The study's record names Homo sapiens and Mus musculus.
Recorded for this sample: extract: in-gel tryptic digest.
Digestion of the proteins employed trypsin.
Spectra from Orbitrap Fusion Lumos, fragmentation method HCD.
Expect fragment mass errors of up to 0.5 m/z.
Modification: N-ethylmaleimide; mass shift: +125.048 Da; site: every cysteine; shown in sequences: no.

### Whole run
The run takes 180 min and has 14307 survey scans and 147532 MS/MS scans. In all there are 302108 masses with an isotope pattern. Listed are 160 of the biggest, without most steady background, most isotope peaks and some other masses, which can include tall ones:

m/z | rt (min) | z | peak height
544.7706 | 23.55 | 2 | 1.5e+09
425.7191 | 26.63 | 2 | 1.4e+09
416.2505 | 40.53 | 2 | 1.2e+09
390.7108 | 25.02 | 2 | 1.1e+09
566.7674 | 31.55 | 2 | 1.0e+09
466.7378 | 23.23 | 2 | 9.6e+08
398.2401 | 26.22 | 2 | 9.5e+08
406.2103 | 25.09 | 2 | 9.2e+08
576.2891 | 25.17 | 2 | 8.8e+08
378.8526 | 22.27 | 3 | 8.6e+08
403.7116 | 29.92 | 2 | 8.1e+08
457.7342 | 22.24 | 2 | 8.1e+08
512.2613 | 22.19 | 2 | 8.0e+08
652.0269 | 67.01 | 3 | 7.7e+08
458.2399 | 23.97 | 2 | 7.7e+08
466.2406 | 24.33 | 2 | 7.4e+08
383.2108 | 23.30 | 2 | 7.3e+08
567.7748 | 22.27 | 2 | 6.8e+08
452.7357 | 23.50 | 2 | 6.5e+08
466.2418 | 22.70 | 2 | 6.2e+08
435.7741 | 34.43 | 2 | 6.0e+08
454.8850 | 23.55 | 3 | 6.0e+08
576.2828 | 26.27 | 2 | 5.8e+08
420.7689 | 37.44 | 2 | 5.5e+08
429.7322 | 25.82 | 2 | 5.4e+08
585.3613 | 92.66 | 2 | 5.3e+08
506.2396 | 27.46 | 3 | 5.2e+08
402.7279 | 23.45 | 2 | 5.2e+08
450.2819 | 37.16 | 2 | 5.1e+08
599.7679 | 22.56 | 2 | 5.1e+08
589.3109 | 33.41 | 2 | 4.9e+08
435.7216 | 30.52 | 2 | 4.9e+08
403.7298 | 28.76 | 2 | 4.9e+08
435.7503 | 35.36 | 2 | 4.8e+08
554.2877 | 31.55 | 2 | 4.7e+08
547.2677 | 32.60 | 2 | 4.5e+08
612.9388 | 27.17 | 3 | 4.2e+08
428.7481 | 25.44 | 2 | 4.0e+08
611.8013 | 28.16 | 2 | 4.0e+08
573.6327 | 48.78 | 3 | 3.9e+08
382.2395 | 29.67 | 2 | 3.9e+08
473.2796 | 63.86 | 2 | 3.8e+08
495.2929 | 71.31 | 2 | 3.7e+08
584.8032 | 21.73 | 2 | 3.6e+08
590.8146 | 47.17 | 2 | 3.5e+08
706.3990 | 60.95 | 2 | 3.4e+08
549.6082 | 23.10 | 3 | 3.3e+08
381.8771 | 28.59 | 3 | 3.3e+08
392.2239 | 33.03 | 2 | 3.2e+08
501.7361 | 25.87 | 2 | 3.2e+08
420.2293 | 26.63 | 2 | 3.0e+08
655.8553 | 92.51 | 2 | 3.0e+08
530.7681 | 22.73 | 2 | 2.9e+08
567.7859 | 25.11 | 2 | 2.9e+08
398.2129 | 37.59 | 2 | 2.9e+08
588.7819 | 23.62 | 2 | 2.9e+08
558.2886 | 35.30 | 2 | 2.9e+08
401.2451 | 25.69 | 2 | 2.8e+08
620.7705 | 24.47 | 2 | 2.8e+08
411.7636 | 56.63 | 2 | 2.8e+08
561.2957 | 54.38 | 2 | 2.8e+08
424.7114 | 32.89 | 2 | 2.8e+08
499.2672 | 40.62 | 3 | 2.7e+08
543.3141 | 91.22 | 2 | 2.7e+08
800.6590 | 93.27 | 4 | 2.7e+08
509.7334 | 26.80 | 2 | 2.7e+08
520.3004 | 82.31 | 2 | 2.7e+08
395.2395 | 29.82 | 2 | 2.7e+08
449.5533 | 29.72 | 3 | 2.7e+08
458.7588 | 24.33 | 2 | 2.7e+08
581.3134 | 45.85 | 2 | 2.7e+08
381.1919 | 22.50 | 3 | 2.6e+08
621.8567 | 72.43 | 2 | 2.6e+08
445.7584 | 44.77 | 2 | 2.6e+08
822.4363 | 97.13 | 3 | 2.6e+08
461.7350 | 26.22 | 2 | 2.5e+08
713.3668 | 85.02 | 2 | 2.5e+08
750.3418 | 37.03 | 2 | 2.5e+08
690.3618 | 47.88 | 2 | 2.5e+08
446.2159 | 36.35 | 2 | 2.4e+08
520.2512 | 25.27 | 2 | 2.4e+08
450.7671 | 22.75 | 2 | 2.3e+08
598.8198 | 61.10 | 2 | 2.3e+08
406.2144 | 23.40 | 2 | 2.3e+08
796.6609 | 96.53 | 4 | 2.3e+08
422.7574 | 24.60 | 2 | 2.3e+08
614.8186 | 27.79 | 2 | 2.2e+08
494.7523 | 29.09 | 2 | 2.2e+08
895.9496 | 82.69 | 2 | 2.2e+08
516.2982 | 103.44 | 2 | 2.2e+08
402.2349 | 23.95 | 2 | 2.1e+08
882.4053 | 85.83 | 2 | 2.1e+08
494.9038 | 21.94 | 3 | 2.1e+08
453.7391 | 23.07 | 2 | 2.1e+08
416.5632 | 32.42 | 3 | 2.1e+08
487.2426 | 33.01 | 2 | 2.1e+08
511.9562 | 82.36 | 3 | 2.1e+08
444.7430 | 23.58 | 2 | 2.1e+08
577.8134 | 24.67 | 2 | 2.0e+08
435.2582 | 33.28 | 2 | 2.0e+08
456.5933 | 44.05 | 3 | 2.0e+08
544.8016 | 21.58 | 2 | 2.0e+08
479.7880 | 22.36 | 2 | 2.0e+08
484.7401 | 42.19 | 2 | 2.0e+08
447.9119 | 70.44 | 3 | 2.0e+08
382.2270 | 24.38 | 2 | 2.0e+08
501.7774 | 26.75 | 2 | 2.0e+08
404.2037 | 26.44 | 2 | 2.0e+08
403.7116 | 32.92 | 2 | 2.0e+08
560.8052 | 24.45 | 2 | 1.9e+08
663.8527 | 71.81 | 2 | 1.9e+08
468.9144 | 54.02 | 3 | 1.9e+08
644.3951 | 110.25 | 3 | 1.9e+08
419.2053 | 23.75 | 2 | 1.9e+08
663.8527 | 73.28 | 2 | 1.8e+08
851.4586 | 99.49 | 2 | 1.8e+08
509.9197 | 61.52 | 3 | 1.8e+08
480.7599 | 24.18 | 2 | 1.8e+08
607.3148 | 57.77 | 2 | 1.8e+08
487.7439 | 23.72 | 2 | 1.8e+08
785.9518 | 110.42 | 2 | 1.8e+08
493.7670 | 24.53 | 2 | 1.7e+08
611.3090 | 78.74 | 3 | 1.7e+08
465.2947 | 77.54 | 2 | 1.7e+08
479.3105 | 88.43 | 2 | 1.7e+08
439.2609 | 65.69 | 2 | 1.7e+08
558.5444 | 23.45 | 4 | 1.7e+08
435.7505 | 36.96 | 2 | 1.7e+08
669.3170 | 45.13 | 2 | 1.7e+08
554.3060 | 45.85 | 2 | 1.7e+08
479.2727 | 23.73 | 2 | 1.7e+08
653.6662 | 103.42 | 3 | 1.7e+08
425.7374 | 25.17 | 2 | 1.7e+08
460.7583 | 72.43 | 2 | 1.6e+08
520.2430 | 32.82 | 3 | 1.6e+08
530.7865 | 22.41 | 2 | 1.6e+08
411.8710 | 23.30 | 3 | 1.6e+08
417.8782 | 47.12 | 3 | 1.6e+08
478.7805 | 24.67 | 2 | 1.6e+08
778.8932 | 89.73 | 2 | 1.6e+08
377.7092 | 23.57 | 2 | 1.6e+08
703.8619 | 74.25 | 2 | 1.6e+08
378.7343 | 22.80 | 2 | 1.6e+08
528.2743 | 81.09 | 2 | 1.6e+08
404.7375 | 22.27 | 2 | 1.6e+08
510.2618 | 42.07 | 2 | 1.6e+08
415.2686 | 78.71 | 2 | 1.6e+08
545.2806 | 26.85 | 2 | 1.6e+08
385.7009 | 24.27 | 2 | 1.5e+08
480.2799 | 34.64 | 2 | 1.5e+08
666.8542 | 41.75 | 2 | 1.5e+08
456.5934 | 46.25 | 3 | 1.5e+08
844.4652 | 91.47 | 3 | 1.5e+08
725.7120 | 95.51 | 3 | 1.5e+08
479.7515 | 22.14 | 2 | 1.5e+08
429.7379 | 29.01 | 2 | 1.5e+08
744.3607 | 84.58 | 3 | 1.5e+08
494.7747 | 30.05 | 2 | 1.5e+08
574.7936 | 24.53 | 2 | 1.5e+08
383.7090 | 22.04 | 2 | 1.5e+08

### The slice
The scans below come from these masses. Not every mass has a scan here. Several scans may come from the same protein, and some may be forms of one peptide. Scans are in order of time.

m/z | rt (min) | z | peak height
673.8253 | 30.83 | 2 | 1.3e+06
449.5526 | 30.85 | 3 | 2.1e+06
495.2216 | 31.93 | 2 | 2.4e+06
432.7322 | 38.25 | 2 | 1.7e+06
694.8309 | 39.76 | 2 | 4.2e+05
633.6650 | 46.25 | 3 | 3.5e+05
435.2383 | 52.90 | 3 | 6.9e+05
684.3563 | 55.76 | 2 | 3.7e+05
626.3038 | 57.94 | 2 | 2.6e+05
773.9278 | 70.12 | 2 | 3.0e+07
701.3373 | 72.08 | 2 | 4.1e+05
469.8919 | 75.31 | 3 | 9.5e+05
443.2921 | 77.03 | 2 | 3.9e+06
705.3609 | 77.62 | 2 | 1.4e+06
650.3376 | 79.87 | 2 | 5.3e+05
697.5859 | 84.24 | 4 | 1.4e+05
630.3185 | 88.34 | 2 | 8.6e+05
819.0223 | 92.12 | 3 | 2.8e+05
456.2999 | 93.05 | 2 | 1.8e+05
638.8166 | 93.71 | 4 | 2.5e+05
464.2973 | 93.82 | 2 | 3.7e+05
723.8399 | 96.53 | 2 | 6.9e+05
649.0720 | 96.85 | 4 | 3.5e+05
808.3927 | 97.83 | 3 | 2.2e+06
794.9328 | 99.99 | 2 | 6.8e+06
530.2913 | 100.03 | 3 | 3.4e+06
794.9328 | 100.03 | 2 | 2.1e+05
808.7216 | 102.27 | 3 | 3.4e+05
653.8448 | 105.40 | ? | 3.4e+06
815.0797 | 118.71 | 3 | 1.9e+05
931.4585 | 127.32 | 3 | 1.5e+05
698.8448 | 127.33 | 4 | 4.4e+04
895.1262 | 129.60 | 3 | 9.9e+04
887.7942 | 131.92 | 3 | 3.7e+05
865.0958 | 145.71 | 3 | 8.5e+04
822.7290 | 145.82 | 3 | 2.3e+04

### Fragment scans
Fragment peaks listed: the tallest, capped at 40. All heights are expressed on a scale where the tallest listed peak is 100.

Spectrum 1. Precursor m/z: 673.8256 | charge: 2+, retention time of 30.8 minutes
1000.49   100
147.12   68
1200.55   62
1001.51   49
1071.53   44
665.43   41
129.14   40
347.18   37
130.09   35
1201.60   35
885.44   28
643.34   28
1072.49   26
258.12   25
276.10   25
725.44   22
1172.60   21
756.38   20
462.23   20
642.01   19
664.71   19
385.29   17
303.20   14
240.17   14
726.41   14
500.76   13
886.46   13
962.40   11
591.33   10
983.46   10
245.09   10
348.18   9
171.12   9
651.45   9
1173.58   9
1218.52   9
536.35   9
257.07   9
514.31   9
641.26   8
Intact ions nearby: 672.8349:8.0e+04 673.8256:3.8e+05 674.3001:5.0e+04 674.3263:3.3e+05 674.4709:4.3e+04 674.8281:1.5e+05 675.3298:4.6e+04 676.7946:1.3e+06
Peak assignments:
y1 +K 147.12
y2 +E 276.10
y3 +A 347.18
y4 +D 462.23
y5 +E 591.33
y8 +EEL 962.40
b3 +RLD 385.29
b4 +E 514.31
b5 +E 643.34
b6 +L 756.38
b7 +E 885.44
b8 +D 1000.49
b8^2 500.76
b9 +A 1071.53
b9^2 536.35
b10 +E 1200.55
y2-H2O 258.12
b8-NH3 983.46
a1 129.14
a10 or y10-H2O 1172.60
precursor-H2O^2 664.71
b7+i 886.46
b8+i 1001.51
b9+i 1072.49
b10+i 1201.60
Candidates: {"RLDEELEDAEK": "near certain"}
Protein: 26S proteasome non-ATPase regulatory subunit 6 (PSMD6, Q15008, Homo sapiens)

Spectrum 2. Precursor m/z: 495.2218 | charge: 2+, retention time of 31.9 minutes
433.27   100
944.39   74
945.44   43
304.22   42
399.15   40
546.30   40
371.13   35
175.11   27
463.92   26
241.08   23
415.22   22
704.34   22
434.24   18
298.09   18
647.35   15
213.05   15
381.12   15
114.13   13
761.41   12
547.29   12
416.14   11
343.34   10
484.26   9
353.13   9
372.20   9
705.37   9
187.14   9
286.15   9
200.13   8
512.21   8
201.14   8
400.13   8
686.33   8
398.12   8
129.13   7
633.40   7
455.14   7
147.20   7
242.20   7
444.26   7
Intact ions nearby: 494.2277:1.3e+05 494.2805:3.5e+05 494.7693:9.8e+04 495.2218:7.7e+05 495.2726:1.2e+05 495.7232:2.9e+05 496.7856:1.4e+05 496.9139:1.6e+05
Peak assignments:
y1 +R 175.11
y2 +E 304.22
y3 +E 433.27
y4 +L 546.30
y5 +T 647.35
y6 +G 704.34
y7 +G 761.41
y7^2 381.12
b4 444.26
y3-H2O 415.22
b2 or y2-H2O 286.15
y3+i 434.24
y4+i 547.29
y6+i 705.37
Candidates: {"CGGTLEER": "near certain"}
Protein: Splicing factor 3A subunit 3 (SF3A3, Q12874, Homo sapiens)

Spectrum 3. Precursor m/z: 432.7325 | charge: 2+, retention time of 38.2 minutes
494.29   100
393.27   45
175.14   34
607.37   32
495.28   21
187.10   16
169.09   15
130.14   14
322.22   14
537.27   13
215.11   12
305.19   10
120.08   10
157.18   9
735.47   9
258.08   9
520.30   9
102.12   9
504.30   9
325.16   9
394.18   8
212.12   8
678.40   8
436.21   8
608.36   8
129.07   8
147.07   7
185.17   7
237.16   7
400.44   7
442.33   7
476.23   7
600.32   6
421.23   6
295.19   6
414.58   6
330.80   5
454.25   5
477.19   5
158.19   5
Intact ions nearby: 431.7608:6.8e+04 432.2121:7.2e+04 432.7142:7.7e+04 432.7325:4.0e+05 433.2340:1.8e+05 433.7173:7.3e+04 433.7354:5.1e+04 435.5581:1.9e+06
Peak assignments:
y1 +R 175.14
y2 +F 322.22
y3 +A 393.27
y4 +T 494.29
y5 +L 607.37
y6 +A 678.40
y7 +G 735.47
b2 +EG 187.10
b3 +A 258.08
y1-H2O 157.18
y2-NH3 305.19
y4-H2O 476.23
y5-H2O^2 295.19
y6-H2O^2 330.80
b2-H2O 169.09
b5-H2O 454.25
a1 102.12
F immonium 120.08
y3+i 394.18
y4+i 495.28
y5+i 608.36
Candidates: {"EGALTAFR": "near certain"}
Protein: 26S proteasome non-ATPase regulatory subunit 6 (PSMD6, Q15008, Homo sapiens)

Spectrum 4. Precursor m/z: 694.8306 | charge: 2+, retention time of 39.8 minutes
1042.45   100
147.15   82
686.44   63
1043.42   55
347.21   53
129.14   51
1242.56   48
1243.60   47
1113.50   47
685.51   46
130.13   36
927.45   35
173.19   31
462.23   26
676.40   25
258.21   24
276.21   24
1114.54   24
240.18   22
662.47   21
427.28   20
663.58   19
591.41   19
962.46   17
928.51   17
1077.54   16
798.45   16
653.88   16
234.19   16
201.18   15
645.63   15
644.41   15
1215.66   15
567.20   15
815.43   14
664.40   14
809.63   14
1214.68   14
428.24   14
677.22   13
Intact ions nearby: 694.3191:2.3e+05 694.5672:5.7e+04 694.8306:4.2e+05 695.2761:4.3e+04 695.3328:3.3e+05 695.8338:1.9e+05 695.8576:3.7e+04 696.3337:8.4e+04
Compared with scan 1, this peptide measures about 42.01 Da heavier. Recurring here: scan 1's y1, y2, y3, y4, y5 and y8. Moved by the same mass: scan 1's b3 to 427.28, b6 to 798.45, b7 to 927.45, b8 to 1042.45, b9 to 1113.50.
Peak assignments:
y1 +K 147.15
y2 +E 276.21
y3 +A 347.21
y4 +D 462.23
y5 +E 591.41
y8 +EEL 962.46
y9 +D 1077.54
b3 +[+42.0106]-RLD 427.28
b6 +EEL 798.45
b7 +E 927.45
b8 +D 1042.45
b9 +A 1113.50
b10 +E 1242.56
y1-H2O 129.14
y2-H2O 258.21
y7-H2O 815.43
b7+i 928.51
b8+i 1043.42
b9+i 1114.54
b10+i 1243.60
Candidates: {"[+42.0106]-RLDEELEDAEK": "likely"}
Protein: 26S proteasome non-ATPase regulatory subunit 6 (PSMD6, Q15008, Homo sapiens), if the peptide is right

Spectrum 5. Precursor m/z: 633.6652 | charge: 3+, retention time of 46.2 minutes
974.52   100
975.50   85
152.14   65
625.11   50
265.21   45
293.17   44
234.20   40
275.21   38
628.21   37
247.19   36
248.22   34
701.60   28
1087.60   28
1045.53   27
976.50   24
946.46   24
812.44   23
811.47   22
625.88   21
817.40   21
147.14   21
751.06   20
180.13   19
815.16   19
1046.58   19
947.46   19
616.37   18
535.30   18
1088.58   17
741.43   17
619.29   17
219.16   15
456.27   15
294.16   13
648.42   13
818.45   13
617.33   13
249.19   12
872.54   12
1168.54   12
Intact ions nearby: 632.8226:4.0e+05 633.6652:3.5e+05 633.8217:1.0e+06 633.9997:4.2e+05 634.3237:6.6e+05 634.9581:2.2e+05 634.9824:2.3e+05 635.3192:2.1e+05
Peak assignments:
y1 +K 147.14
y2 +S 234.20
y7 817.40
y8 +E 946.46
y9 +V 1045.53
y12^2 +NEI 701.60
y13^2 +V 751.06
y14^2 +K 815.16
y15^2 +D 872.54
b6 741.43
y7+i 818.45
y9+i 1046.58
Candidates: {"[+42.0106]-IDKVNEIVETNRPDSK": "likely"}
Protein: 26S proteasome non-ATPase regulatory subunit 6 (PSMD6, Q15008, Homo sapiens), if the peptide is right

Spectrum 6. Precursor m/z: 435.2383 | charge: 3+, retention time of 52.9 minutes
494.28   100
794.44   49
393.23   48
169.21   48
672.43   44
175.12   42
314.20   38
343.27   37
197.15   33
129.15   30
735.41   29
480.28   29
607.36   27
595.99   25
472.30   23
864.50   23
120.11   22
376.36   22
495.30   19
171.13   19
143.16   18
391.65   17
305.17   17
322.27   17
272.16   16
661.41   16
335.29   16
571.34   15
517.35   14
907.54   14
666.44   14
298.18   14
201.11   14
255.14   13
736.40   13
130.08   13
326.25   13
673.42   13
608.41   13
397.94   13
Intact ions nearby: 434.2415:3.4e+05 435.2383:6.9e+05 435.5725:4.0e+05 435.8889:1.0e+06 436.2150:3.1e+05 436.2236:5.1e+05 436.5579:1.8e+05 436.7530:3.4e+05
Peak assignments: nothing assigned
Candidates: no reliable match

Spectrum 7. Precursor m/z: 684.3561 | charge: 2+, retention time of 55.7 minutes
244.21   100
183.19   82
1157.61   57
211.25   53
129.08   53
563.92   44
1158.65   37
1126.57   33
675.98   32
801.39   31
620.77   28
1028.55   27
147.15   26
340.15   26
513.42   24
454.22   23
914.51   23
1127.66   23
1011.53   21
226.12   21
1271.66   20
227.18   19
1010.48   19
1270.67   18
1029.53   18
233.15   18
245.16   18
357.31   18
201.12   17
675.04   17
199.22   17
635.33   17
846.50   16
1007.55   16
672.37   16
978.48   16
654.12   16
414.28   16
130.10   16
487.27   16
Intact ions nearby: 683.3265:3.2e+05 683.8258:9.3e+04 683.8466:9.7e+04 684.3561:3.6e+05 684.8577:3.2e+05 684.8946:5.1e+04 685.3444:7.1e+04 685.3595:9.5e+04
Peak assignments:
y1 +K 147.15
y2 +P 244.21
y3 +L 357.31
y4 +G 414.28
y6 +EE 672.37
y7 +E 801.39
y8 +L 914.51
y9 +N 1028.55
y10 +E 1157.61
y11 +L 1270.67
b2 +PL 211.25
b3 +E 340.15
b4 +N 454.22
b9 1011.53
y1-H2O 129.08
y2-H2O 226.12
y9-H2O 1010.48
a2 183.19
y9+i 1029.53
y10+i 1158.65
Candidates: {"PLENLEEEGLPK": "near certain"}
Protein: 26S proteasome non-ATPase regulatory subunit 6 (PSMD6, Q15008, Homo sapiens)

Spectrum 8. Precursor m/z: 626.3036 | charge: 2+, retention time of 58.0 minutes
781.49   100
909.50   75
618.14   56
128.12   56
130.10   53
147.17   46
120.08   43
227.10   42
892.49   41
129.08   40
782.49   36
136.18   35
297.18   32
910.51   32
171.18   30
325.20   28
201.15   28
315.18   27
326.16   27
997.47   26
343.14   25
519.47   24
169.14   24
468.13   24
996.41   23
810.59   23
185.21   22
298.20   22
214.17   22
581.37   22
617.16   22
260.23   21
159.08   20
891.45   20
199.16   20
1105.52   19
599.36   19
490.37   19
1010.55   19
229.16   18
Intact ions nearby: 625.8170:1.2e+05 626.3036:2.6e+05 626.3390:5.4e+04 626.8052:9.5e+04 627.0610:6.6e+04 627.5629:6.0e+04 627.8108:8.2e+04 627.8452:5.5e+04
Peak assignments:
y1 +K 147.17
y2 +I 260.23
y4 +ET 490.37
y6 +YQ 781.49
y7 +Q 909.50
b2 +[+42.0106]-NW 343.14
b8 1105.52
y1-NH3 130.10
y7-NH3 892.49
b2-H2O 325.20
a2 315.18
b6 or y7-H2O 891.45
Y immonium 136.18
W immonium 159.08
y6+i 782.49
y7+i 910.51
Candidates: {"[+42.0106]-NWQYQETIK": "toss-up"}
Protein: 26S proteasome non-ATPase regulatory subunit 6 (PSMD6, Q15008, Homo sapiens), if the peptide is right

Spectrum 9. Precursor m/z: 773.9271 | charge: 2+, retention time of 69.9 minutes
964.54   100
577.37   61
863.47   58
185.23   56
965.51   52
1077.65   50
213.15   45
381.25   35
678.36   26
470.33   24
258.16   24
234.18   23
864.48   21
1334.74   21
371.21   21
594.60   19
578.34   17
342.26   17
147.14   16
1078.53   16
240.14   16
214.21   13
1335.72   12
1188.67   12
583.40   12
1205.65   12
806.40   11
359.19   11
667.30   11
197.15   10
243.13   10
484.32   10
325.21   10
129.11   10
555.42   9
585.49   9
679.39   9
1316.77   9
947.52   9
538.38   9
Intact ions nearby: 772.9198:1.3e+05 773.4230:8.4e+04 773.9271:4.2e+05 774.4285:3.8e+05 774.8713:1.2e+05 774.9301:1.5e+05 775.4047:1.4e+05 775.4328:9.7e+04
Peak assignments:
y1 +K 147.14
y2 +S 234.18
y3 +F 381.25
y5 +PV 577.37
y6 +T 678.36
y7 +Q 806.40
y8 +G 863.47
y9 +T 964.54
y10 +L 1077.65
y11 +Q 1205.65
y12 +E 1334.74
b2 +VL 213.15
b3 +E 342.26
b4 +Q 470.33
b5 +L 583.40
y1-H2O 129.11
y9-NH3 947.52
y11-NH3 1188.67
y11-H2O^2 594.60
y12-H2O 1316.77
b3-NH3 325.21
a2 185.23
a5 555.42
y5+i 578.34
y6+i 679.39
y8+i 864.48
y9+i 965.51
y10+i 1078.53
y12+i 1335.72
Candidates: {"VLEQLTGQTPVFSK": "near certain"}
Protein: Large ribosomal subunit protein uL5 (RPL11, P62913, Homo sapiens)

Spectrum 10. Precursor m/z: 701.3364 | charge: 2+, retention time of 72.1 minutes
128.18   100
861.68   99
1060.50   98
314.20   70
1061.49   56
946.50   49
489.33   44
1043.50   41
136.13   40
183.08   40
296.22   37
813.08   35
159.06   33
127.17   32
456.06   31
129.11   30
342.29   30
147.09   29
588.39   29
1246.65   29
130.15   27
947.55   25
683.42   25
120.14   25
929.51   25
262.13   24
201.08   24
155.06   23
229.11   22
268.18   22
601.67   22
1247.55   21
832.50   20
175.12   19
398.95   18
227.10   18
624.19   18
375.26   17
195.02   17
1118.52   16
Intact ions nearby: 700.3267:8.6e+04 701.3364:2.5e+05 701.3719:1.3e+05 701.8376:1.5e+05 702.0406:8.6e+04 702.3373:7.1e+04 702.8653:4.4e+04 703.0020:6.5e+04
Peak assignments:
y1 +K 147.09
y2 +D 262.13
y3 +L 375.26
y4 +N 489.33
y5 +V 588.39
y7 +ED 832.50
y8 +N 946.50
y9 +N 1060.50
y10 +W 1246.65
b2 +[+42.0106]-IW 342.29
y8-NH3 929.51
y9-NH3 1043.50
a1 128.18
a2 314.20
W immonium 159.06
y8+i 947.55
y9+i 1061.49
y10+i 1247.55
Candidates: {"[+42.0106]-IWNNEDVNLDK": "very likely"}
Protein: Nucleolar protein 11 (NOL11, Q9H8H0, Homo sapiens)

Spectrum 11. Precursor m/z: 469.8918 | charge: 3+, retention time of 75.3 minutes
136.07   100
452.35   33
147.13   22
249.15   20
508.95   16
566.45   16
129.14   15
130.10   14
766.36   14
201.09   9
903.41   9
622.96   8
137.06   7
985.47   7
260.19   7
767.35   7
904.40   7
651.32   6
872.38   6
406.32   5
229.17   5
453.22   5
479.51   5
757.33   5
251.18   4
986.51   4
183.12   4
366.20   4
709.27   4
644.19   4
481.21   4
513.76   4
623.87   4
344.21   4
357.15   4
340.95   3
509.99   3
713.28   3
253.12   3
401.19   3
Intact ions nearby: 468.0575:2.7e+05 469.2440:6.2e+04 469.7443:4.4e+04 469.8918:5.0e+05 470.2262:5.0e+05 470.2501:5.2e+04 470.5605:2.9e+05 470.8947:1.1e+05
Peak assignments:
y1 +K 147.13
y2 +L 260.19
y4 +CY 651.32
y5 +D 766.36
y6 +H 903.41
y6^2 452.35
y7^2 +L 508.95
y8^2 +D 566.45
y9^2 +L 622.96
b6 757.33
b7 +C 985.47
y1-H2O 129.14
y3-NH3 406.32
a2 249.15
Y immonium 136.07
y5+i 767.35
b7+i 986.51
Candidates: {"YLDLHDCYLK": "near certain"}
Protein: Splicing factor 3A subunit 3 (SF3A3, Q12874, Homo sapiens)

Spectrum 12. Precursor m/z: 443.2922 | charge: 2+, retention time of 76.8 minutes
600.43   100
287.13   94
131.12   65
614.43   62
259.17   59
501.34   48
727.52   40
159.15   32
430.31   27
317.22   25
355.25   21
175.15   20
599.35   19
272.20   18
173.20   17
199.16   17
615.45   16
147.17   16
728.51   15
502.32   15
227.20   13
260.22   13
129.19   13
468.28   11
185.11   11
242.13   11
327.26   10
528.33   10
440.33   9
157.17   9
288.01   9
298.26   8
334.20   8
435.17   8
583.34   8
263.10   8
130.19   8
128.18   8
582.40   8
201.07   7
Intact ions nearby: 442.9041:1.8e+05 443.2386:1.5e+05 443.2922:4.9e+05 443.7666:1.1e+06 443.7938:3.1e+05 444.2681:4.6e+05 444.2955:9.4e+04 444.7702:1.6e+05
Peak assignments:
y1 +K 147.17
y2 +L 260.22
y3 +G 317.22
y4 +L 430.31
y5 +A 501.34
y6 +L 614.43
y7 +L 727.52
b2 +SA 159.15
b3 +L 272.20
y1-H2O 129.19
y2-H2O 242.13
a2 131.12
y5+i 502.32
y6+i 615.45
y7+i 728.51
Candidates: {"SALLALGLK": "near certain"}
Protein: Splicing factor 3A subunit 3 (SF3A3, Q12874, Homo sapiens)

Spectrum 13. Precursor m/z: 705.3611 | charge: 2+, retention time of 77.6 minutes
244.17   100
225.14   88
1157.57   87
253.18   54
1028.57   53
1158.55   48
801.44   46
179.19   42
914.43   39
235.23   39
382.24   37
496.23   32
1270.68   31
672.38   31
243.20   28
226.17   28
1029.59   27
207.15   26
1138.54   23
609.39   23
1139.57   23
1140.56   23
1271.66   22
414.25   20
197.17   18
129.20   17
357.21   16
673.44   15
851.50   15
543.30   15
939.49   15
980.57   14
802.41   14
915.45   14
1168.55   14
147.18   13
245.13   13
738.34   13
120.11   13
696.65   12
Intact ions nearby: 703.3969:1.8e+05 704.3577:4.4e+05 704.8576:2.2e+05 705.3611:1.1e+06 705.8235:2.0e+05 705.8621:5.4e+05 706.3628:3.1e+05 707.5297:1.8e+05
Against scan 7, this peptide measures about 42.01 Da heavier. Shared peaks include that scan's y3, y4, y6, y7, y8, y9, y10 and y11. Moved by the same mass: scan 7's b2 to 253.18, b3 to 382.24, b4 to 496.23.
Peak assignments:
y1 +K 147.18
y2 +P 244.17
y3 +L 357.21
y4 +G 414.25
y5 +E 543.30
y6 +E 672.38
y7 +E 801.44
y8 +L 914.43
y9 +N 1028.57
y10 +E 1157.57
y11 +L 1270.68
b2 +[+42.0106]-PL 253.18
b3 +E 382.24
b4 +N 496.23
b5 +L 609.39
b6 +E 738.34
y1-H2O 129.20
b2-H2O 235.23
a2 225.14
a10 1138.54
precursor-H2O^2 696.65
y6+i 673.44
y7+i 802.41
y8+i 915.45
y9+i 1029.59
y10+i 1158.55
y11+i 1271.66
Candidates: {"[+42.0106]-PLENLEEEGLPK": "near certain"}
Protein: 26S proteasome non-ATPase regulatory subunit 6 (PSMD6, Q15008, Homo sapiens)

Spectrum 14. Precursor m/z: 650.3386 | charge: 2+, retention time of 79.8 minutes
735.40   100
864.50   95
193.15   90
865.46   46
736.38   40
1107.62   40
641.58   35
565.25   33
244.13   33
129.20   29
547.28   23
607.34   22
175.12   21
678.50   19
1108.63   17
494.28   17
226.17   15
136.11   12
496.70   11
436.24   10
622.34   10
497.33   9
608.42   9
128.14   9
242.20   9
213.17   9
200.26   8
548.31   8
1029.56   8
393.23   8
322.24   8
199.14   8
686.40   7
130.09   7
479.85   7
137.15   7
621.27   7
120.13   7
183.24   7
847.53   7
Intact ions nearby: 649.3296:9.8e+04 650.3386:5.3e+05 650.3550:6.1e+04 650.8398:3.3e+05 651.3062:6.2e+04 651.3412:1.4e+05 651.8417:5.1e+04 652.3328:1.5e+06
Relative to scan 3, the neutral mass is about 435.21 Da heavier. Recurring here: that scan's y1, y2, y3, y4, y5, y6 and y7. Shifted by that mass: that scan's b2 to 622.34 (b6 here).
Peak assignments:
y1 +R 175.12
y2 +F 322.24
y3 +A 393.23
y4 +T 494.28
y5 +L 607.34
y6 +A 678.50
y7 +G 735.40
y8 +E 864.50
y9^2 +K 496.70
b4 436.24
b5 +E 565.25
b6 +G 622.34
y8-NH3 847.53
b5-H2O 547.28
b11-H2O 1107.62
precursor-H2O^2 641.58
F immonium 120.13
y5+i 608.42
y7+i 736.38
y8+i 865.46
b11-H2O+i 1108.63
Candidates: {"IGDKEGALTAFR plus a sodium ion in place of a proton (+21.982 Da), site not determined": "very likely"}
Protein: 26S proteasome non-ATPase regulatory subunit 6 (PSMD6, Q15008, Homo sapiens)

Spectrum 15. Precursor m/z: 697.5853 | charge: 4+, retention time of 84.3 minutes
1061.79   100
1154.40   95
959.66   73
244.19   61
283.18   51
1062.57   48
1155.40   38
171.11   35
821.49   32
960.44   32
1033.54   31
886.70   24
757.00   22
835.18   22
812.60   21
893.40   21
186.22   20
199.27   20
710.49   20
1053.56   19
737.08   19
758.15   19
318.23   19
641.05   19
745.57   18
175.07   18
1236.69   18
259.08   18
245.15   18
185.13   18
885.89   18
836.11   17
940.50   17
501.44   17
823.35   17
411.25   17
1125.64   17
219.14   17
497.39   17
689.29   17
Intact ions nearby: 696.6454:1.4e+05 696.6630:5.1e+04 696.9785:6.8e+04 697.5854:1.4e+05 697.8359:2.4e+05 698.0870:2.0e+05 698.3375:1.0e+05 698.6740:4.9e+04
Peak assignments:
y2 +PK 244.19
y4 +KE 501.44
y7 +YIY 940.50
y12^2 757.00
y13^2 +E 821.49
y14^2 +E 885.89
y15^2 +F 959.66
y16^3 +F 689.29
y17^2 +G 1061.79
y18^2 +Q 1125.64
y19^2 +G 1154.40
b2 +VA 171.11
b3 +F 318.23
y10-H2O 1236.69
y13-H2O^2 812.60
Candidates: {"VAFYGQGFFEEEEGKEYIYKEPK": "near certain"}
Protein: Dedicator of cytokinesis protein 10 (DOCK10, Q96BY6, Homo sapiens)

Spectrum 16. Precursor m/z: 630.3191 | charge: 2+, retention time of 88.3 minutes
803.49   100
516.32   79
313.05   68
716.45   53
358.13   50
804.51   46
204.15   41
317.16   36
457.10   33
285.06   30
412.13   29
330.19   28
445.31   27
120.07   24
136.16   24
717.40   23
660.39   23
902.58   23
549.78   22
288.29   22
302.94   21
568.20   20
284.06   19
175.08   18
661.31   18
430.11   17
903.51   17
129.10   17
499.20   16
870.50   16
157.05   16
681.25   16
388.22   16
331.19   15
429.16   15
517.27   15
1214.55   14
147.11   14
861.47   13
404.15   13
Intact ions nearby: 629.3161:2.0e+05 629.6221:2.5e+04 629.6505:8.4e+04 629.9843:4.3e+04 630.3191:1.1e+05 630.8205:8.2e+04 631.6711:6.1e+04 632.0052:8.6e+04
Peak assignments:
y1 +K 147.11
y2 +G 204.15
y3 +L 317.16
y4 +A 388.22
y5 +G 445.31
y6 +A 516.32
y8 +SL 716.45
y9 +S 803.49
y10 +V 902.58
b2 +CE 358.13
b3 +V 457.10
y1-H2O 129.10
y6-NH3 499.20
a2 330.19
a3 429.16
y6+i 517.27
y8+i 717.40
y9+i 804.51
y10+i 903.51
Candidates: {"CEVSSLAGALGK": "near certain"}
Protein: Nucleolar protein 11 (NOL11, Q9H8H0, Homo sapiens)

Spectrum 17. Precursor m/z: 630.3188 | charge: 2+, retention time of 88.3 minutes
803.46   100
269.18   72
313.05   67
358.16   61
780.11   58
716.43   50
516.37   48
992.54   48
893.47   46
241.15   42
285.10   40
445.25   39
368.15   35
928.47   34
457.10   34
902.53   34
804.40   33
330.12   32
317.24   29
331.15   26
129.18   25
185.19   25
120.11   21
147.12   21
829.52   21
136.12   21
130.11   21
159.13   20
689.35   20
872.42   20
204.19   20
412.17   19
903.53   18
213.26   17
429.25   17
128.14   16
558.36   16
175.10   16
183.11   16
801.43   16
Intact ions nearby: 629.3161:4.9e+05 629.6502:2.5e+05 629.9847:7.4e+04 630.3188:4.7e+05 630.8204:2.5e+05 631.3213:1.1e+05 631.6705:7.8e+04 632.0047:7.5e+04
The same precursor as scan 16 and at about the same time. Shared peaks include that scan's y1, y2, y3, y5, y6, y8, y9 and y10.
Peak assignments:
y1 +K 147.12
y2 +G 204.19
y3 +L 317.24
y5 +GA 445.25
y6 +A 516.37
y8 +SL 716.43
y9 +S 803.46
y10 +V 902.53
b2 +CE 358.16
b3 +V 457.10
b8 872.42
y1-H2O 129.18
a2 330.12
a3 429.25
y9+i 804.40
y10+i 903.53
Candidates: {"CEVSSLAGALGK": "near certain"}
Protein: Nucleolar protein 11 (NOL11, Q9H8H0, Homo sapiens)

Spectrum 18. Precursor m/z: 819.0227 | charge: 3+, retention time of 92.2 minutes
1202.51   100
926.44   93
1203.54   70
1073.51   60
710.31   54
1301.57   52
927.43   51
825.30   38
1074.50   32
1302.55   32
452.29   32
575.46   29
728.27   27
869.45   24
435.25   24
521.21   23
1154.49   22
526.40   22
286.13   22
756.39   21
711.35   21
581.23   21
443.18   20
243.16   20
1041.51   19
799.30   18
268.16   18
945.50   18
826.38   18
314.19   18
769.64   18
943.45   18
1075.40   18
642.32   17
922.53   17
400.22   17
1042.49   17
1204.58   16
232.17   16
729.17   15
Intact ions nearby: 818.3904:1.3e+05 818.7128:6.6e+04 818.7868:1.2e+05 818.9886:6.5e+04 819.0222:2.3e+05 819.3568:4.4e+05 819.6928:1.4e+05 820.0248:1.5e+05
Peak assignments:
y2 +GR 232.17
y4 +GY 452.29
y6 +EE 710.31
y7 +D 825.30
y8 +T 926.44
y9 +F 1073.51
y10 +E 1202.51
y11 +V 1301.57
b2 +[+42.0106]-EN 286.13
b6 728.27
b7 +A 799.30
b7^2 400.22
b9 +QN 1041.51
b9^2 521.21
b10 +L 1154.49
y4-NH3 435.25
y11-H2O^2 642.32
b2-H2O 268.16
y5 or b5-H2O 581.23
y6+i 711.35
b6+i 729.17
y7+i 826.38
y9+i 1074.50
y10+i 1203.54
y11+i 1302.55
Candidates: {"[+42.0106]-ENPSEEAQNLVEFTDEEGYGR": "likely"}
Protein: Splicing factor 3A subunit 3 (SF3A3, Q12874, Homo sapiens), if the peptide is right

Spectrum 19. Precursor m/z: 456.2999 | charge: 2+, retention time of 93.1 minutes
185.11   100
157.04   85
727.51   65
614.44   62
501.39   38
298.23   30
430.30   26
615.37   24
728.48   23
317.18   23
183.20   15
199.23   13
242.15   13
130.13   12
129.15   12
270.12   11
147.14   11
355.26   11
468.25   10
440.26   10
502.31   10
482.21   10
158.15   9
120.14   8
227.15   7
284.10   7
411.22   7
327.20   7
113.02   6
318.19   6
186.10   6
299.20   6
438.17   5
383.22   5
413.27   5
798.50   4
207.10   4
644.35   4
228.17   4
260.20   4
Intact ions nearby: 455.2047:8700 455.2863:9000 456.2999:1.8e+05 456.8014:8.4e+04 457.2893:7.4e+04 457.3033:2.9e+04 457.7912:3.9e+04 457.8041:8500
Against scan 12, the neutral mass is about 26.02 Da heavier. The peaks in common include scan 12's y1, y2, y3, y4, y5, y6 and y7. Shifted by that mass: scan 12's b2 to 185.11, b3 to 298.23.
Peak assignments:
y1 +K 147.14
y2 +L 260.20
y3 +G 317.18
y4 +L 430.30
y5 +A 501.39
y6 +L 614.44
y7 +L 727.51
y8 +A 798.50
b2 +[+26.0157]-SA 185.11
b3 +L 298.23
b4 +L 411.22
b5 +A 482.21
y1-H2O 129.15
y1-NH3 130.13
y2-H2O 242.15
y4-NH3 413.27
a2 157.04
a3 270.12
y5+i 502.31
y6+i 615.37
y7+i 728.48
Candidates: {"[+26.0157]-SALLALGLK": "very likely"}
Protein: Splicing factor 3A subunit 3 (SF3A3, Q12874, Homo sapiens)

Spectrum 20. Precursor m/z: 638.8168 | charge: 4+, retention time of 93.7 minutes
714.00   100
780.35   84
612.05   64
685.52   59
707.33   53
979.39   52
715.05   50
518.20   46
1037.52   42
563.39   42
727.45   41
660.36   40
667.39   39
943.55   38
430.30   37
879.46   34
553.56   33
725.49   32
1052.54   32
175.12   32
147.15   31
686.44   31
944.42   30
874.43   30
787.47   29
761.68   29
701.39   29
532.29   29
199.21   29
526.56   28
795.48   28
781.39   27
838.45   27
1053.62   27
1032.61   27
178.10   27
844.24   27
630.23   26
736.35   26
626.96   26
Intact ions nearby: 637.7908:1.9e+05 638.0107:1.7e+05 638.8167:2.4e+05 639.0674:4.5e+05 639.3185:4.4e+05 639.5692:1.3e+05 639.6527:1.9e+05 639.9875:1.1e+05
Peak assignments:
y1 +K 147.15
y4 +LGI 430.30
y7 +HID 795.48
y9 +QE 1052.54
y11^2 +GI 612.05
y12^2 +F 685.52
y13^2 +G 714.00
y14^2 +F 787.47
y15^2 +N 844.24
y15^3 563.39
b6 707.33
b9 +TGN 979.39
b16^2 879.46
y9+i 1053.62
Candidates: {"KN[+0.9840]NFSDTGNFGFGIQEHIDLGIK": "toss-up", "KNN[+0.9840]FSDTGNFGFGIQEHIDLGIK": "toss-up"}
Same sequence; the site is what is uncertain.
Protein: Large ribosomal subunit protein uL5 (RPL11, P62913, Homo sapiens)

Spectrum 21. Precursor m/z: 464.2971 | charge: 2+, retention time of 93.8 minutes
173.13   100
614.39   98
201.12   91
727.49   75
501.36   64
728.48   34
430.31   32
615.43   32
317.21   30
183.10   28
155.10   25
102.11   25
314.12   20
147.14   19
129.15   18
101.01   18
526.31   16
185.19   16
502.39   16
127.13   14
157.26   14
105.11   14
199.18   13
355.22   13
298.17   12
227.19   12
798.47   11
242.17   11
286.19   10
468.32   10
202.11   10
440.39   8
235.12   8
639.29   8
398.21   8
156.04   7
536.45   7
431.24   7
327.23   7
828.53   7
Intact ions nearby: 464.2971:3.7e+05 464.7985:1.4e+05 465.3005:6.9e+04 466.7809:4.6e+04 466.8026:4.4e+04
Against scan 12, the neutral mass is about 42.01 Da heavier. Shared peaks include that scan's y1, y3, y4, y5, y6 and y7. Shifted by that mass: that scan's b2 to 201.12, b3 to 314.12.
Peak assignments:
y1 +K 147.14
y3 +GL 317.21
y4 +L 430.31
y5 +A 501.36
y6 +L 614.39
y7 +L 727.49
y8 +A 798.47
b2 +[+42.0106]-SA 201.12
b3 +L 314.12
y1-H2O 129.15
y2-H2O 242.17
b2-H2O 183.10
a1 102.11
a2 173.13
a3 286.19
y4+i 431.24
y5+i 502.39
y6+i 615.43
y7+i 728.48
Candidates: {"[+42.0106]-SALLALGLK": "very likely"}
Protein: Splicing factor 3A subunit 3 (SF3A3, Q12874, Homo sapiens)

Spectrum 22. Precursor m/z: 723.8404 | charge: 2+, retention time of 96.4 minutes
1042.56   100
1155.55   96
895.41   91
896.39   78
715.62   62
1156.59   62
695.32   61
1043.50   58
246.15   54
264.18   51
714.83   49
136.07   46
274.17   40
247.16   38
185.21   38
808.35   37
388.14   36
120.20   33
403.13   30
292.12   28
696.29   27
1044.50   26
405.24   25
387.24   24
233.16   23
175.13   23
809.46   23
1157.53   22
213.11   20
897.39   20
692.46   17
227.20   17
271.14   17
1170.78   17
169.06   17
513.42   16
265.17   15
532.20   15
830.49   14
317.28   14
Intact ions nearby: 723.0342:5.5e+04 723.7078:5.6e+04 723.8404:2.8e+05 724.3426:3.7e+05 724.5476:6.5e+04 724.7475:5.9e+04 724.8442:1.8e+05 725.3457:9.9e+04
Peak assignments:
y1 +R 175.13
y2 +C 403.13
y3 +E 532.20
y4 +Y 695.32
y5 +L 808.35
y6 +S 895.41
y7 +F 1042.56
y8 +L 1155.55
b2 +QY 292.12
b3 +L 405.24
b2-H2O 274.17
b3-H2O 387.24
b3-NH3 388.14
a2 264.18
precursor-H2O^2 714.83
F immonium 120.20
Y immonium 136.07
y4+i 696.29
y5+i 809.46
y7+i 1043.50
y8+i 1156.59
Candidates: {"QYLFSLYECR": "near certain"}
Protein: 26S proteasome non-ATPase regulatory subunit 6 (PSMD6, Q15008, Homo sapiens)

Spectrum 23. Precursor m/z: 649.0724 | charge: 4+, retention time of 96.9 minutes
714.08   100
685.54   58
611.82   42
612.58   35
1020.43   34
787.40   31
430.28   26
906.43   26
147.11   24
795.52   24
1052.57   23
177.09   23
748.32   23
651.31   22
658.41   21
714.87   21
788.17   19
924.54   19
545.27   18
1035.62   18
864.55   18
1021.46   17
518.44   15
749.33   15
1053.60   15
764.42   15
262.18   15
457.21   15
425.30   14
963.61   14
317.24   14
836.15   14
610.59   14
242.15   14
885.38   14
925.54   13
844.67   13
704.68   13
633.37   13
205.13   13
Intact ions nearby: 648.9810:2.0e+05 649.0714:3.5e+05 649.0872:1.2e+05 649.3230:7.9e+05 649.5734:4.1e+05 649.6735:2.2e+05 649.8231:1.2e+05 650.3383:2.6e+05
Peak assignments:
y1 +K 147.11
y3 +GI 317.24
y4 +L 430.28
y5 +D 545.27
y6 +I 658.41
y7 +H 795.52
y8 +E 924.54
y9 +Q 1052.57
y11^2 +GI 611.82
y12^2 +F 685.54
y13^2 +G 714.08
y14^2 +F 787.40
y15^2 +N 844.67
b5 633.37
b6 +D 748.32
b7^2 +T 425.30
b8 +G 906.43
b9 +N 1020.43
y2-H2O 242.15
y9-NH3 1035.62
y8+i 925.54
b9+i 1021.46
y9+i 1053.60
Candidates: {"[+42.0106]-KNNFSDTGNFGFGIQEHIDLGIK": "likely"}
Protein: Large ribosomal subunit protein uL5 (RPL11, P62913, Homo sapiens), if the peptide is right

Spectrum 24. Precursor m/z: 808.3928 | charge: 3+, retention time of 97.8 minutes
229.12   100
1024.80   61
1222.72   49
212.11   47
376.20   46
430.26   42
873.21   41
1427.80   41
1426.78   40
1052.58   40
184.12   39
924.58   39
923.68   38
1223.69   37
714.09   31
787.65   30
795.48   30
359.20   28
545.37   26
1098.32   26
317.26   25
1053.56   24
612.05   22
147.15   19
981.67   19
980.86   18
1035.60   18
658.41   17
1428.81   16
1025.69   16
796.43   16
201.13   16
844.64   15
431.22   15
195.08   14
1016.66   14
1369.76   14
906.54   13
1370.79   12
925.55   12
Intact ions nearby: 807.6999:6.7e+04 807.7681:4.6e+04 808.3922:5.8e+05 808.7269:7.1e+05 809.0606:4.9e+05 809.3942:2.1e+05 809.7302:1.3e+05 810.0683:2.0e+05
Peak assignments:
y1 +K 147.15
y3 +GI 317.26
y4 +L 430.26
y5 +D 545.37
y6 +I 658.41
y7 +H 795.48
y8 +E 924.58
y9 +Q 1052.58
y11 +GI 1222.72
y11^2 612.05
y12 +F 1369.76
y13 +G 1426.78
y13^2 714.09
y14^2 +F 787.65
y15^2 +N 844.64
y16^2 +G 873.21
y17^2 +T 923.68
y18^2 +D 980.86
y19^2 +S 1024.80
y20^2 +F 1098.32
b2 +NN 229.12
b3 +F 376.20
y8-H2O 906.54
y9-NH3 1035.60
b2-NH3 212.11
b3-NH3 359.20
a2 201.13
y4+i 431.22
y7+i 796.43
y8+i 925.55
y9+i 1053.56
y11+i 1223.69
y12+i 1370.79
y13+i 1427.80
Candidates: {"NNFSDTGNFGFGIQEHIDLGIK": "near certain"}
Protein: Large ribosomal subunit protein uL5 (RPL11, P62913, Homo sapiens)

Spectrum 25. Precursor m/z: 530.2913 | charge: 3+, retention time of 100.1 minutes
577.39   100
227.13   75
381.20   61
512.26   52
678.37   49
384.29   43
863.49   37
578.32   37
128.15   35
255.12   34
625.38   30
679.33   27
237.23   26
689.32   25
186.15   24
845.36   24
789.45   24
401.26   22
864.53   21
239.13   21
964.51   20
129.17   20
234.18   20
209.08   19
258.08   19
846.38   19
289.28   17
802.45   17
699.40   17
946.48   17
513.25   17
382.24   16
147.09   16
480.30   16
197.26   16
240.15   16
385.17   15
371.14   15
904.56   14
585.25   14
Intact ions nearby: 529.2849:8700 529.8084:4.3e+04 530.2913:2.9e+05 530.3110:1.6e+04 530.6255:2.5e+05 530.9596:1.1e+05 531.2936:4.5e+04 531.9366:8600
Against scan 9, this peptide measures about 42.01 Da heavier. The peaks in common include scan 9's y1, y2, y3, y5, y6, y8 and y9. Moved by the same mass: scan 9's b2 to 255.12, b3 to 384.29, b4 to 512.26, b5 to 625.38.
Peak assignments:
y1 +K 147.09
y2 +S 234.18
y3 +F 381.20
y4 +V 480.30
y5 +P 577.39
y5^2 289.28
y6 +T 678.37
y8 +GQ 863.49
y9 +T 964.51
b2 +[+42.0106]-VL 255.12
b2^2 128.15
b3 +E 384.29
b4 +Q 512.26
b5 +L 625.38
y7-NH3 789.45
y9-H2O 946.48
b2-H2O 237.23
a2 227.13
y3+i 382.24
b3+i 385.17
b4+i 513.25
y5+i 578.32
y6+i 679.33
y8+i 864.53
Candidates: {"[+42.0106]-VLEQLTGQTPVFSK": "very likely"}
Protein: Large ribosomal subunit protein uL5 (RPL11, P62913, Homo sapiens)

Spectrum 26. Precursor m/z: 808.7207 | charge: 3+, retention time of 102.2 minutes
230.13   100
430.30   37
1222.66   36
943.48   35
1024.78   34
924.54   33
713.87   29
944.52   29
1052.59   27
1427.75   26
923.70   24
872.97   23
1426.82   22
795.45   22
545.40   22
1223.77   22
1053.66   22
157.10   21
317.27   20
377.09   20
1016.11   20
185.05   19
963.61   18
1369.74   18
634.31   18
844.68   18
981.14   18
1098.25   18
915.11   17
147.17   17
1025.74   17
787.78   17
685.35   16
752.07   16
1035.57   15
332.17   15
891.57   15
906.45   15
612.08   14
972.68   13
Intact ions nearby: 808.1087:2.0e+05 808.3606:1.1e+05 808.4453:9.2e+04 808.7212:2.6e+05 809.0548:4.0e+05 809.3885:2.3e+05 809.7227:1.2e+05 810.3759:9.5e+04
Compared with scan 24, the neutral mass is about 0.98 Da heavier. Shared peaks include scan 24's y13^2, y14^2, y15^2, y16^2, y17^2, y18^2, y19^2 and y20^2.
Peak assignments:
y1 +K 147.17
y3 +GI 317.27
y4 +L 430.30
y5 +D 545.40
y7 +HI 795.45
y8 +E 924.54
y9 +Q 1052.59
y11 +GI 1222.66
y11^2 612.08
y12 +F 1369.74
y12^2 685.35
y13 +G 1426.82
y13^2 713.87
y14^2 +F 787.78
y15^2 +N 844.68
y16^2 +G 872.97
y17^2 +T 923.70
y18^2 +D 981.14
y19^2 +S 1024.78
y20^2 +F 1098.25
b2 +N[+0.9840]N 230.13
b3 +F 377.09
y8-H2O 906.45
y9-NH3 1035.57
y9+i 1053.66
y11+i 1223.77
Candidates: {"N[+0.9840]NFSDTGNFGFGIQEHIDLGIK": "toss-up", "NN[+0.9840]FSDTGNFGFGIQEHIDLGIK": "toss-up"}
Same sequence; the site is what is uncertain.
Protein: Large ribosomal subunit protein uL5 (RPL11, P62913, Homo sapiens)

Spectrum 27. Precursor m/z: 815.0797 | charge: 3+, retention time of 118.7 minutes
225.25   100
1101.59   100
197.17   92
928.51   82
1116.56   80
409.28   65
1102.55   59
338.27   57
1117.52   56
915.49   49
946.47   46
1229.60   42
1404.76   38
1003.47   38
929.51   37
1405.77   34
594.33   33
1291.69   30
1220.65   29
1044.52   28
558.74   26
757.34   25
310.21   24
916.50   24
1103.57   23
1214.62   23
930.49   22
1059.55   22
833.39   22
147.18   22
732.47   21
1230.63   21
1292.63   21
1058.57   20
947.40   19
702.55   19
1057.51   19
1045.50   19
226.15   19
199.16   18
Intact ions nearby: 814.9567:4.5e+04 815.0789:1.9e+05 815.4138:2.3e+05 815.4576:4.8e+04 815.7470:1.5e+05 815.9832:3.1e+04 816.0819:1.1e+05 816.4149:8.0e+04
Peak assignments:
y1 +K 147.18
y2 +Y 310.21
y3 +V 409.28
y5 +GQ 594.33
y6 +Y 757.34
y8 +GT 915.49
y9 +E 1044.52
y10 +G 1101.59
y11 +I 1214.62
b6 833.39
b7 +I 946.47
b8 +I 1059.55
b9 +G 1116.56
b9^2 558.74
b10 +I 1229.60
y19^2 or b19-H2O^2 1058.57
y8+i 916.50
b7+i 947.40
y9+i 1045.50
y10+i 1102.55
b9+i 1117.52
b10+i 1230.63
Candidates: {"CVDKFDIIGIIGEGTYGQVYK": "near certain"}
Protein: Cyclin-dependent kinase 12 (CDK12, Q9NYV4, Homo sapiens) (or a close relative)

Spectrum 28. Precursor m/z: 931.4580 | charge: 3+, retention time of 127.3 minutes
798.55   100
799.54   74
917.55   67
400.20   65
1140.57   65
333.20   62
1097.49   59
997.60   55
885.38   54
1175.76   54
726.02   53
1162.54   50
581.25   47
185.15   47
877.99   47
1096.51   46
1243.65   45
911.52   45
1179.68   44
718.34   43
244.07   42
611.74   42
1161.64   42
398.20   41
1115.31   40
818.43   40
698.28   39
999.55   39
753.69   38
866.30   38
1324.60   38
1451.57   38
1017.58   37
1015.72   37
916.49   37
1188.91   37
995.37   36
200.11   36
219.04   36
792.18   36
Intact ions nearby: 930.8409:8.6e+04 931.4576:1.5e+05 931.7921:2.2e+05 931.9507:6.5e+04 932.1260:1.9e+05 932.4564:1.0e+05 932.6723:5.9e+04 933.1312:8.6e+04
Peak assignments:
y2 +WK 333.20
y8 997.60
y9 +V 1096.51
y10 +M[+15.9949] 1243.65
b7 866.30
b8 +E 995.37
b12^2 726.02
Candidates: {"FPESYQNELDNLVM[+15.9949]VLSDHVIWK": "very likely"}
Protein: Dedicator of cytokinesis protein 10 (DOCK10, Q96BY6, Homo sapiens)

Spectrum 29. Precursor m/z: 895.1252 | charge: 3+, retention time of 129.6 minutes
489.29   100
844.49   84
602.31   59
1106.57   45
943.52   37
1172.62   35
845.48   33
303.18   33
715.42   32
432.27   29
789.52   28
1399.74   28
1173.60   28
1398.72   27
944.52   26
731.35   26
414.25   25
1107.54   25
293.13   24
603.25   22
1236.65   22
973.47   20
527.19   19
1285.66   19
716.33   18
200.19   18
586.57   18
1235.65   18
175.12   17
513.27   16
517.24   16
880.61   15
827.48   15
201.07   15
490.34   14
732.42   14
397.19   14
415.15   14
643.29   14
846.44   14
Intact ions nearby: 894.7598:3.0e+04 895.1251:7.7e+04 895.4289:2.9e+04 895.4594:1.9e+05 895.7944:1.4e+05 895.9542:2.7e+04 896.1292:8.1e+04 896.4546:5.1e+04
Peak assignments:
y1 +R 175.12
y2 +Q 303.18
y3 +E 432.27
y4 +G 489.29
y5 +L 602.31
y6 +I 715.42
y8 +VE 943.52
y9 +Y 1106.57
y10 +E 1235.65
y11 +Y 1398.72
b4 513.27
b6 +AF 731.35
b8 +LE 973.47
b10 +AQ 1172.62
b11 +I 1285.66
b11^2 643.29
b13^2 +YE 789.52
y3-H2O 414.25
b7-NH3 or y7-NH3 827.48
y7 or b7 844.49
y4+i 490.34
y5+i 603.25
y6+i 716.33
b6+i 732.42
y8+i 944.52
y9+i 1107.54
b10+i 1173.60
y11+i 1399.74
Candidates: {"[+42.0106]-NKDIAFLEAQIYEYVEILGEQR": "long shot"}
Protein: Splicing factor 3A subunit 3 (SF3A3, Q12874, Homo sapiens), if the peptide is right

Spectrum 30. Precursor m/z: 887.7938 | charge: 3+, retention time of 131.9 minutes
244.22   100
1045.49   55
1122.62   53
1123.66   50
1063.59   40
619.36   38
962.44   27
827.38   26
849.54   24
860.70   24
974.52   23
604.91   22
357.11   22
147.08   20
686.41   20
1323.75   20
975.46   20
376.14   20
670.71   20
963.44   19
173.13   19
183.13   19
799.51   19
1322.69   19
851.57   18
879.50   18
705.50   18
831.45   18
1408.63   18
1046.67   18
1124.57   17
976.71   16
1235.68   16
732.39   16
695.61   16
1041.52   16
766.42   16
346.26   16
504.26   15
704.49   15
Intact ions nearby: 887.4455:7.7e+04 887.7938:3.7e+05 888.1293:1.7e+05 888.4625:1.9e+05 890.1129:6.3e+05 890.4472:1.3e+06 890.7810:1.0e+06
Peak assignments:
y1 +K 147.08
y2 +P 244.22
y3 +I 357.11
y5 +FD 619.36
y6 +L 732.39
y7 +Q 860.70
y9 +FD 1122.62
y10 +I 1235.68
y11 +S 1322.69
b6 686.41
b7 +Y 849.54
b8 +I 962.44
b9 +T 1063.59
b11^2 +YL 670.71
b2-H2O 183.13
b7-H2O 831.45
b9-H2O 1045.49
b12-H2O 1408.63
a2 173.13
b8+i 963.44
b9-H2O+i 1046.67
Candidates: {"[+42.0106]-ASEKLDYITYLSIFDQLFDIPK": "very likely"}
Protein: Splicing factor 3A subunit 3 (SF3A3, Q12874, Homo sapiens)

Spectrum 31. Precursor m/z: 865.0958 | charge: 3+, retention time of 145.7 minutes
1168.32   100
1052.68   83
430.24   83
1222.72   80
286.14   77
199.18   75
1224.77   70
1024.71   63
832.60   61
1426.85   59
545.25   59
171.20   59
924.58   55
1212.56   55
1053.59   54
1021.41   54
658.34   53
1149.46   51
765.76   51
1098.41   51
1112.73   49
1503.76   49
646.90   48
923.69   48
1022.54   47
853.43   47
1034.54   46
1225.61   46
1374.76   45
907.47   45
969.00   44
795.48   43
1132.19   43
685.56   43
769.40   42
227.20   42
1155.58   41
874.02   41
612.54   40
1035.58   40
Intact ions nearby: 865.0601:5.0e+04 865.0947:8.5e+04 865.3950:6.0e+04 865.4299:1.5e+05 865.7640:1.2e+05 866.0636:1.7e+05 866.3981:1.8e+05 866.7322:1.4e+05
Compared with scan 24, the neutral mass is about 170.11 Da heavier. The peaks in common include that scan's y7, y8, y9, y11, y13, y17^2, y19^2 and y20^2.
Peak assignments:
y4 430.24
y5 +D 545.25
y6 +I 658.34
y7 +H 795.48
y8 +E 924.58
y9 +Q 1052.68
y11 +GI 1222.72
y12^2 +F 685.56
y13 +G 1426.85
y17^2 923.69
y19^2 +SD 1024.71
y20^2 +F 1098.41
y22^2 +NN 1212.56
b1 +[+42.0106]-K 171.20
y9+i 1053.59
Candidates: {"[+42.0106]-KNNFSDTGNFGFGIQEHIDLGIK": "very likely"}
Protein: Large ribosomal subunit protein uL5 (RPL11, P62913, Homo sapiens)

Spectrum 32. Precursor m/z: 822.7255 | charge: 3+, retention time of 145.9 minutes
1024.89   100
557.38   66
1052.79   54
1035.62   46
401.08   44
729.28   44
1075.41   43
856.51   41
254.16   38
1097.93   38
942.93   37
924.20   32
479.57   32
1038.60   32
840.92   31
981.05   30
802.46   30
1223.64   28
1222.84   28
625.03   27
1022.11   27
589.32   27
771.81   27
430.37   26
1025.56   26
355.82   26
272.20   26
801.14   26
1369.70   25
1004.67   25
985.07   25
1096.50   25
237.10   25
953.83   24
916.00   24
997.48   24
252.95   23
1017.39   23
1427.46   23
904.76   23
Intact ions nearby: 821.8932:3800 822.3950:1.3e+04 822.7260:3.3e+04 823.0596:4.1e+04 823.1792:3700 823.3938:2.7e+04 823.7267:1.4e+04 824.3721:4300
Peak assignments:
y4 430.37
y9 1052.79
y11 +GI 1222.84
y12 +F 1369.70
y18^2 981.05
y19^2 +S 1024.89
b2 +[+43.0058]-NN 272.20
b14^2 771.81
b19^2 1075.41
Candidates: {"[+43.0058]-NNFSDTGNFGFGIQEHIDLGIK": "long shot"}
Protein: Large ribosomal subunit protein uL5 (RPL11, P62913, Homo sapiens), if the peptide is right

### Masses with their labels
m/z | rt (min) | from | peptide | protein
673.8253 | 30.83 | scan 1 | RLDEELEDAEK | PSMD6
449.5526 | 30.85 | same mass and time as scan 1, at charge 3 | RLDEELEDAEK | PSMD6
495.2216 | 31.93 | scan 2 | CGGTLEER | SF3A3
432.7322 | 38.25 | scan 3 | EGALTAFR | PSMD6
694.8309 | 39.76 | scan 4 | [+42.0106]-RLDEELEDAEK (uncertain) | PSMD6, if the peptide is right
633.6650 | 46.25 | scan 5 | [+42.0106]-IDKVNEIVETNRPDSK (uncertain) | PSMD6, if the peptide is right
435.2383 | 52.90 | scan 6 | unassigned | -
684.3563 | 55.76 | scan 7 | PLENLEEEGLPK | PSMD6
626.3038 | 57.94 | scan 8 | [+42.0106]-NWQYQETIK (only a guess) | PSMD6, if the peptide is right
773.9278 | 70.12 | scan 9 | VLEQLTGQTPVFSK | RPL11
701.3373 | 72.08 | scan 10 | [+42.0106]-IWNNEDVNLDK | NOL11
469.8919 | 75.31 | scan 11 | YLDLHDCYLK | SF3A3
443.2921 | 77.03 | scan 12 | SALLALGLK | SF3A3
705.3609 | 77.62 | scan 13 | [+42.0106]-PLENLEEEGLPK | PSMD6
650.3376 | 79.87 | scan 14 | IGDKEGALTAFR with a sodium ion in place of a proton (+21.982 Da) (unlocalised) | PSMD6
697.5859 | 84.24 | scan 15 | VAFYGQGFFEEEEGKEYIYKEPK | DOCK10
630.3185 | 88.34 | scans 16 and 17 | CEVSSLAGALGK | NOL11
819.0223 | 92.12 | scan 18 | [+42.0106]-ENPSEEAQNLVEFTDEEGYGR (uncertain) | SF3A3, if the peptide is right
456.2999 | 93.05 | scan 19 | [+26.0157]-SALLALGLK | SF3A3
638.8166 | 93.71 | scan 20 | KN[+0.9840]NFSDTGNFGFGIQEHIDLGIK (site uncertain) | RPL11
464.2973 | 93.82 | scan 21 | [+42.0106]-SALLALGLK | SF3A3
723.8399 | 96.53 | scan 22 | QYLFSLYECR | PSMD6
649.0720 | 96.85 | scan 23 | [+42.0106]-KNNFSDTGNFGFGIQEHIDLGIK (uncertain) | RPL11, if the peptide is right
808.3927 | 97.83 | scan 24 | NNFSDTGNFGFGIQEHIDLGIK | RPL11
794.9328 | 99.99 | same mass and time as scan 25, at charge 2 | [+42.0106]-VLEQLTGQTPVFSK | RPL11
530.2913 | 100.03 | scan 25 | [+42.0106]-VLEQLTGQTPVFSK | RPL11
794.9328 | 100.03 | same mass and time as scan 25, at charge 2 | [+42.0106]-VLEQLTGQTPVFSK | RPL11
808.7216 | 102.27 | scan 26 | N[+0.9840]NFSDTGNFGFGIQEHIDLGIK (site uncertain) | RPL11
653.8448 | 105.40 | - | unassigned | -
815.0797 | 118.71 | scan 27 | CVDKFDIIGIIGEGTYGQVYK | CDK12 (or a close relative)
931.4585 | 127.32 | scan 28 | FPESYQNELDNLVM[+15.9949]VLSDHVIWK | DOCK10
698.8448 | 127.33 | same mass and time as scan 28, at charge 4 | FPESYQNELDNLVM[+15.9949]VLSDHVIWK | DOCK10
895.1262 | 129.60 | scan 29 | [+42.0106]-NKDIAFLEAQIYEYVEILGEQR (only a guess) | SF3A3, if the peptide is right
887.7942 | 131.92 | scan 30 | [+42.0106]-ASEKLDYITYLSIFDQLFDIPK | SF3A3
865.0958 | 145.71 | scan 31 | [+42.0106]-KNNFSDTGNFGFGIQEHIDLGIK | RPL11
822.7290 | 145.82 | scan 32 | [+43.0058]-NNFSDTGNFGFGIQEHIDLGIK (only a guess) | RPL11, if the peptide is right

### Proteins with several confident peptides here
- Scans 1, 3, 7, 13, 14 and 22: 5 peptides of 26S proteasome non-ATPase regulatory subunit 6 (PSMD6, Q15008, Homo sapiens). These scans cover residues 2-13, 83-93, 114-125 and 258-267 of its 389 residues. Scans 4, 5 and 8 may belong here too.
- Scans 2, 11, 12, 19, 21 and 30: 4 peptides of Splicing factor 3A subunit 3 (SF3A3, Q12874, Homo sapiens). These scans cover residues 139-148, 154-175 and 265-281 of its 501 residues. Scans 18 and 29 may belong here too.
- Scans 9, 20, 24, 25, 26 and 31: 3 peptides of Large ribosomal subunit protein uL5 (RPL11, P62913, Homo sapiens). These scans cover residues 39-52 and 96-118 of its 178 residues. Scans 23 and 32 may belong here too.
- Scans 10, 16 and 17: 2 peptides of Nucleolar protein 11 (NOL11, Q9H8H0, Homo sapiens). These scans cover residues 89-99 and 333-344 of its 719 residues.
- Scans 15 and 28: 2 peptides of Dedicator of cytokinesis protein 10 (DOCK10, Q96BY6, Homo sapiens). These scans cover residues 1019-1041 and 1880-1902 of its 2186 residues.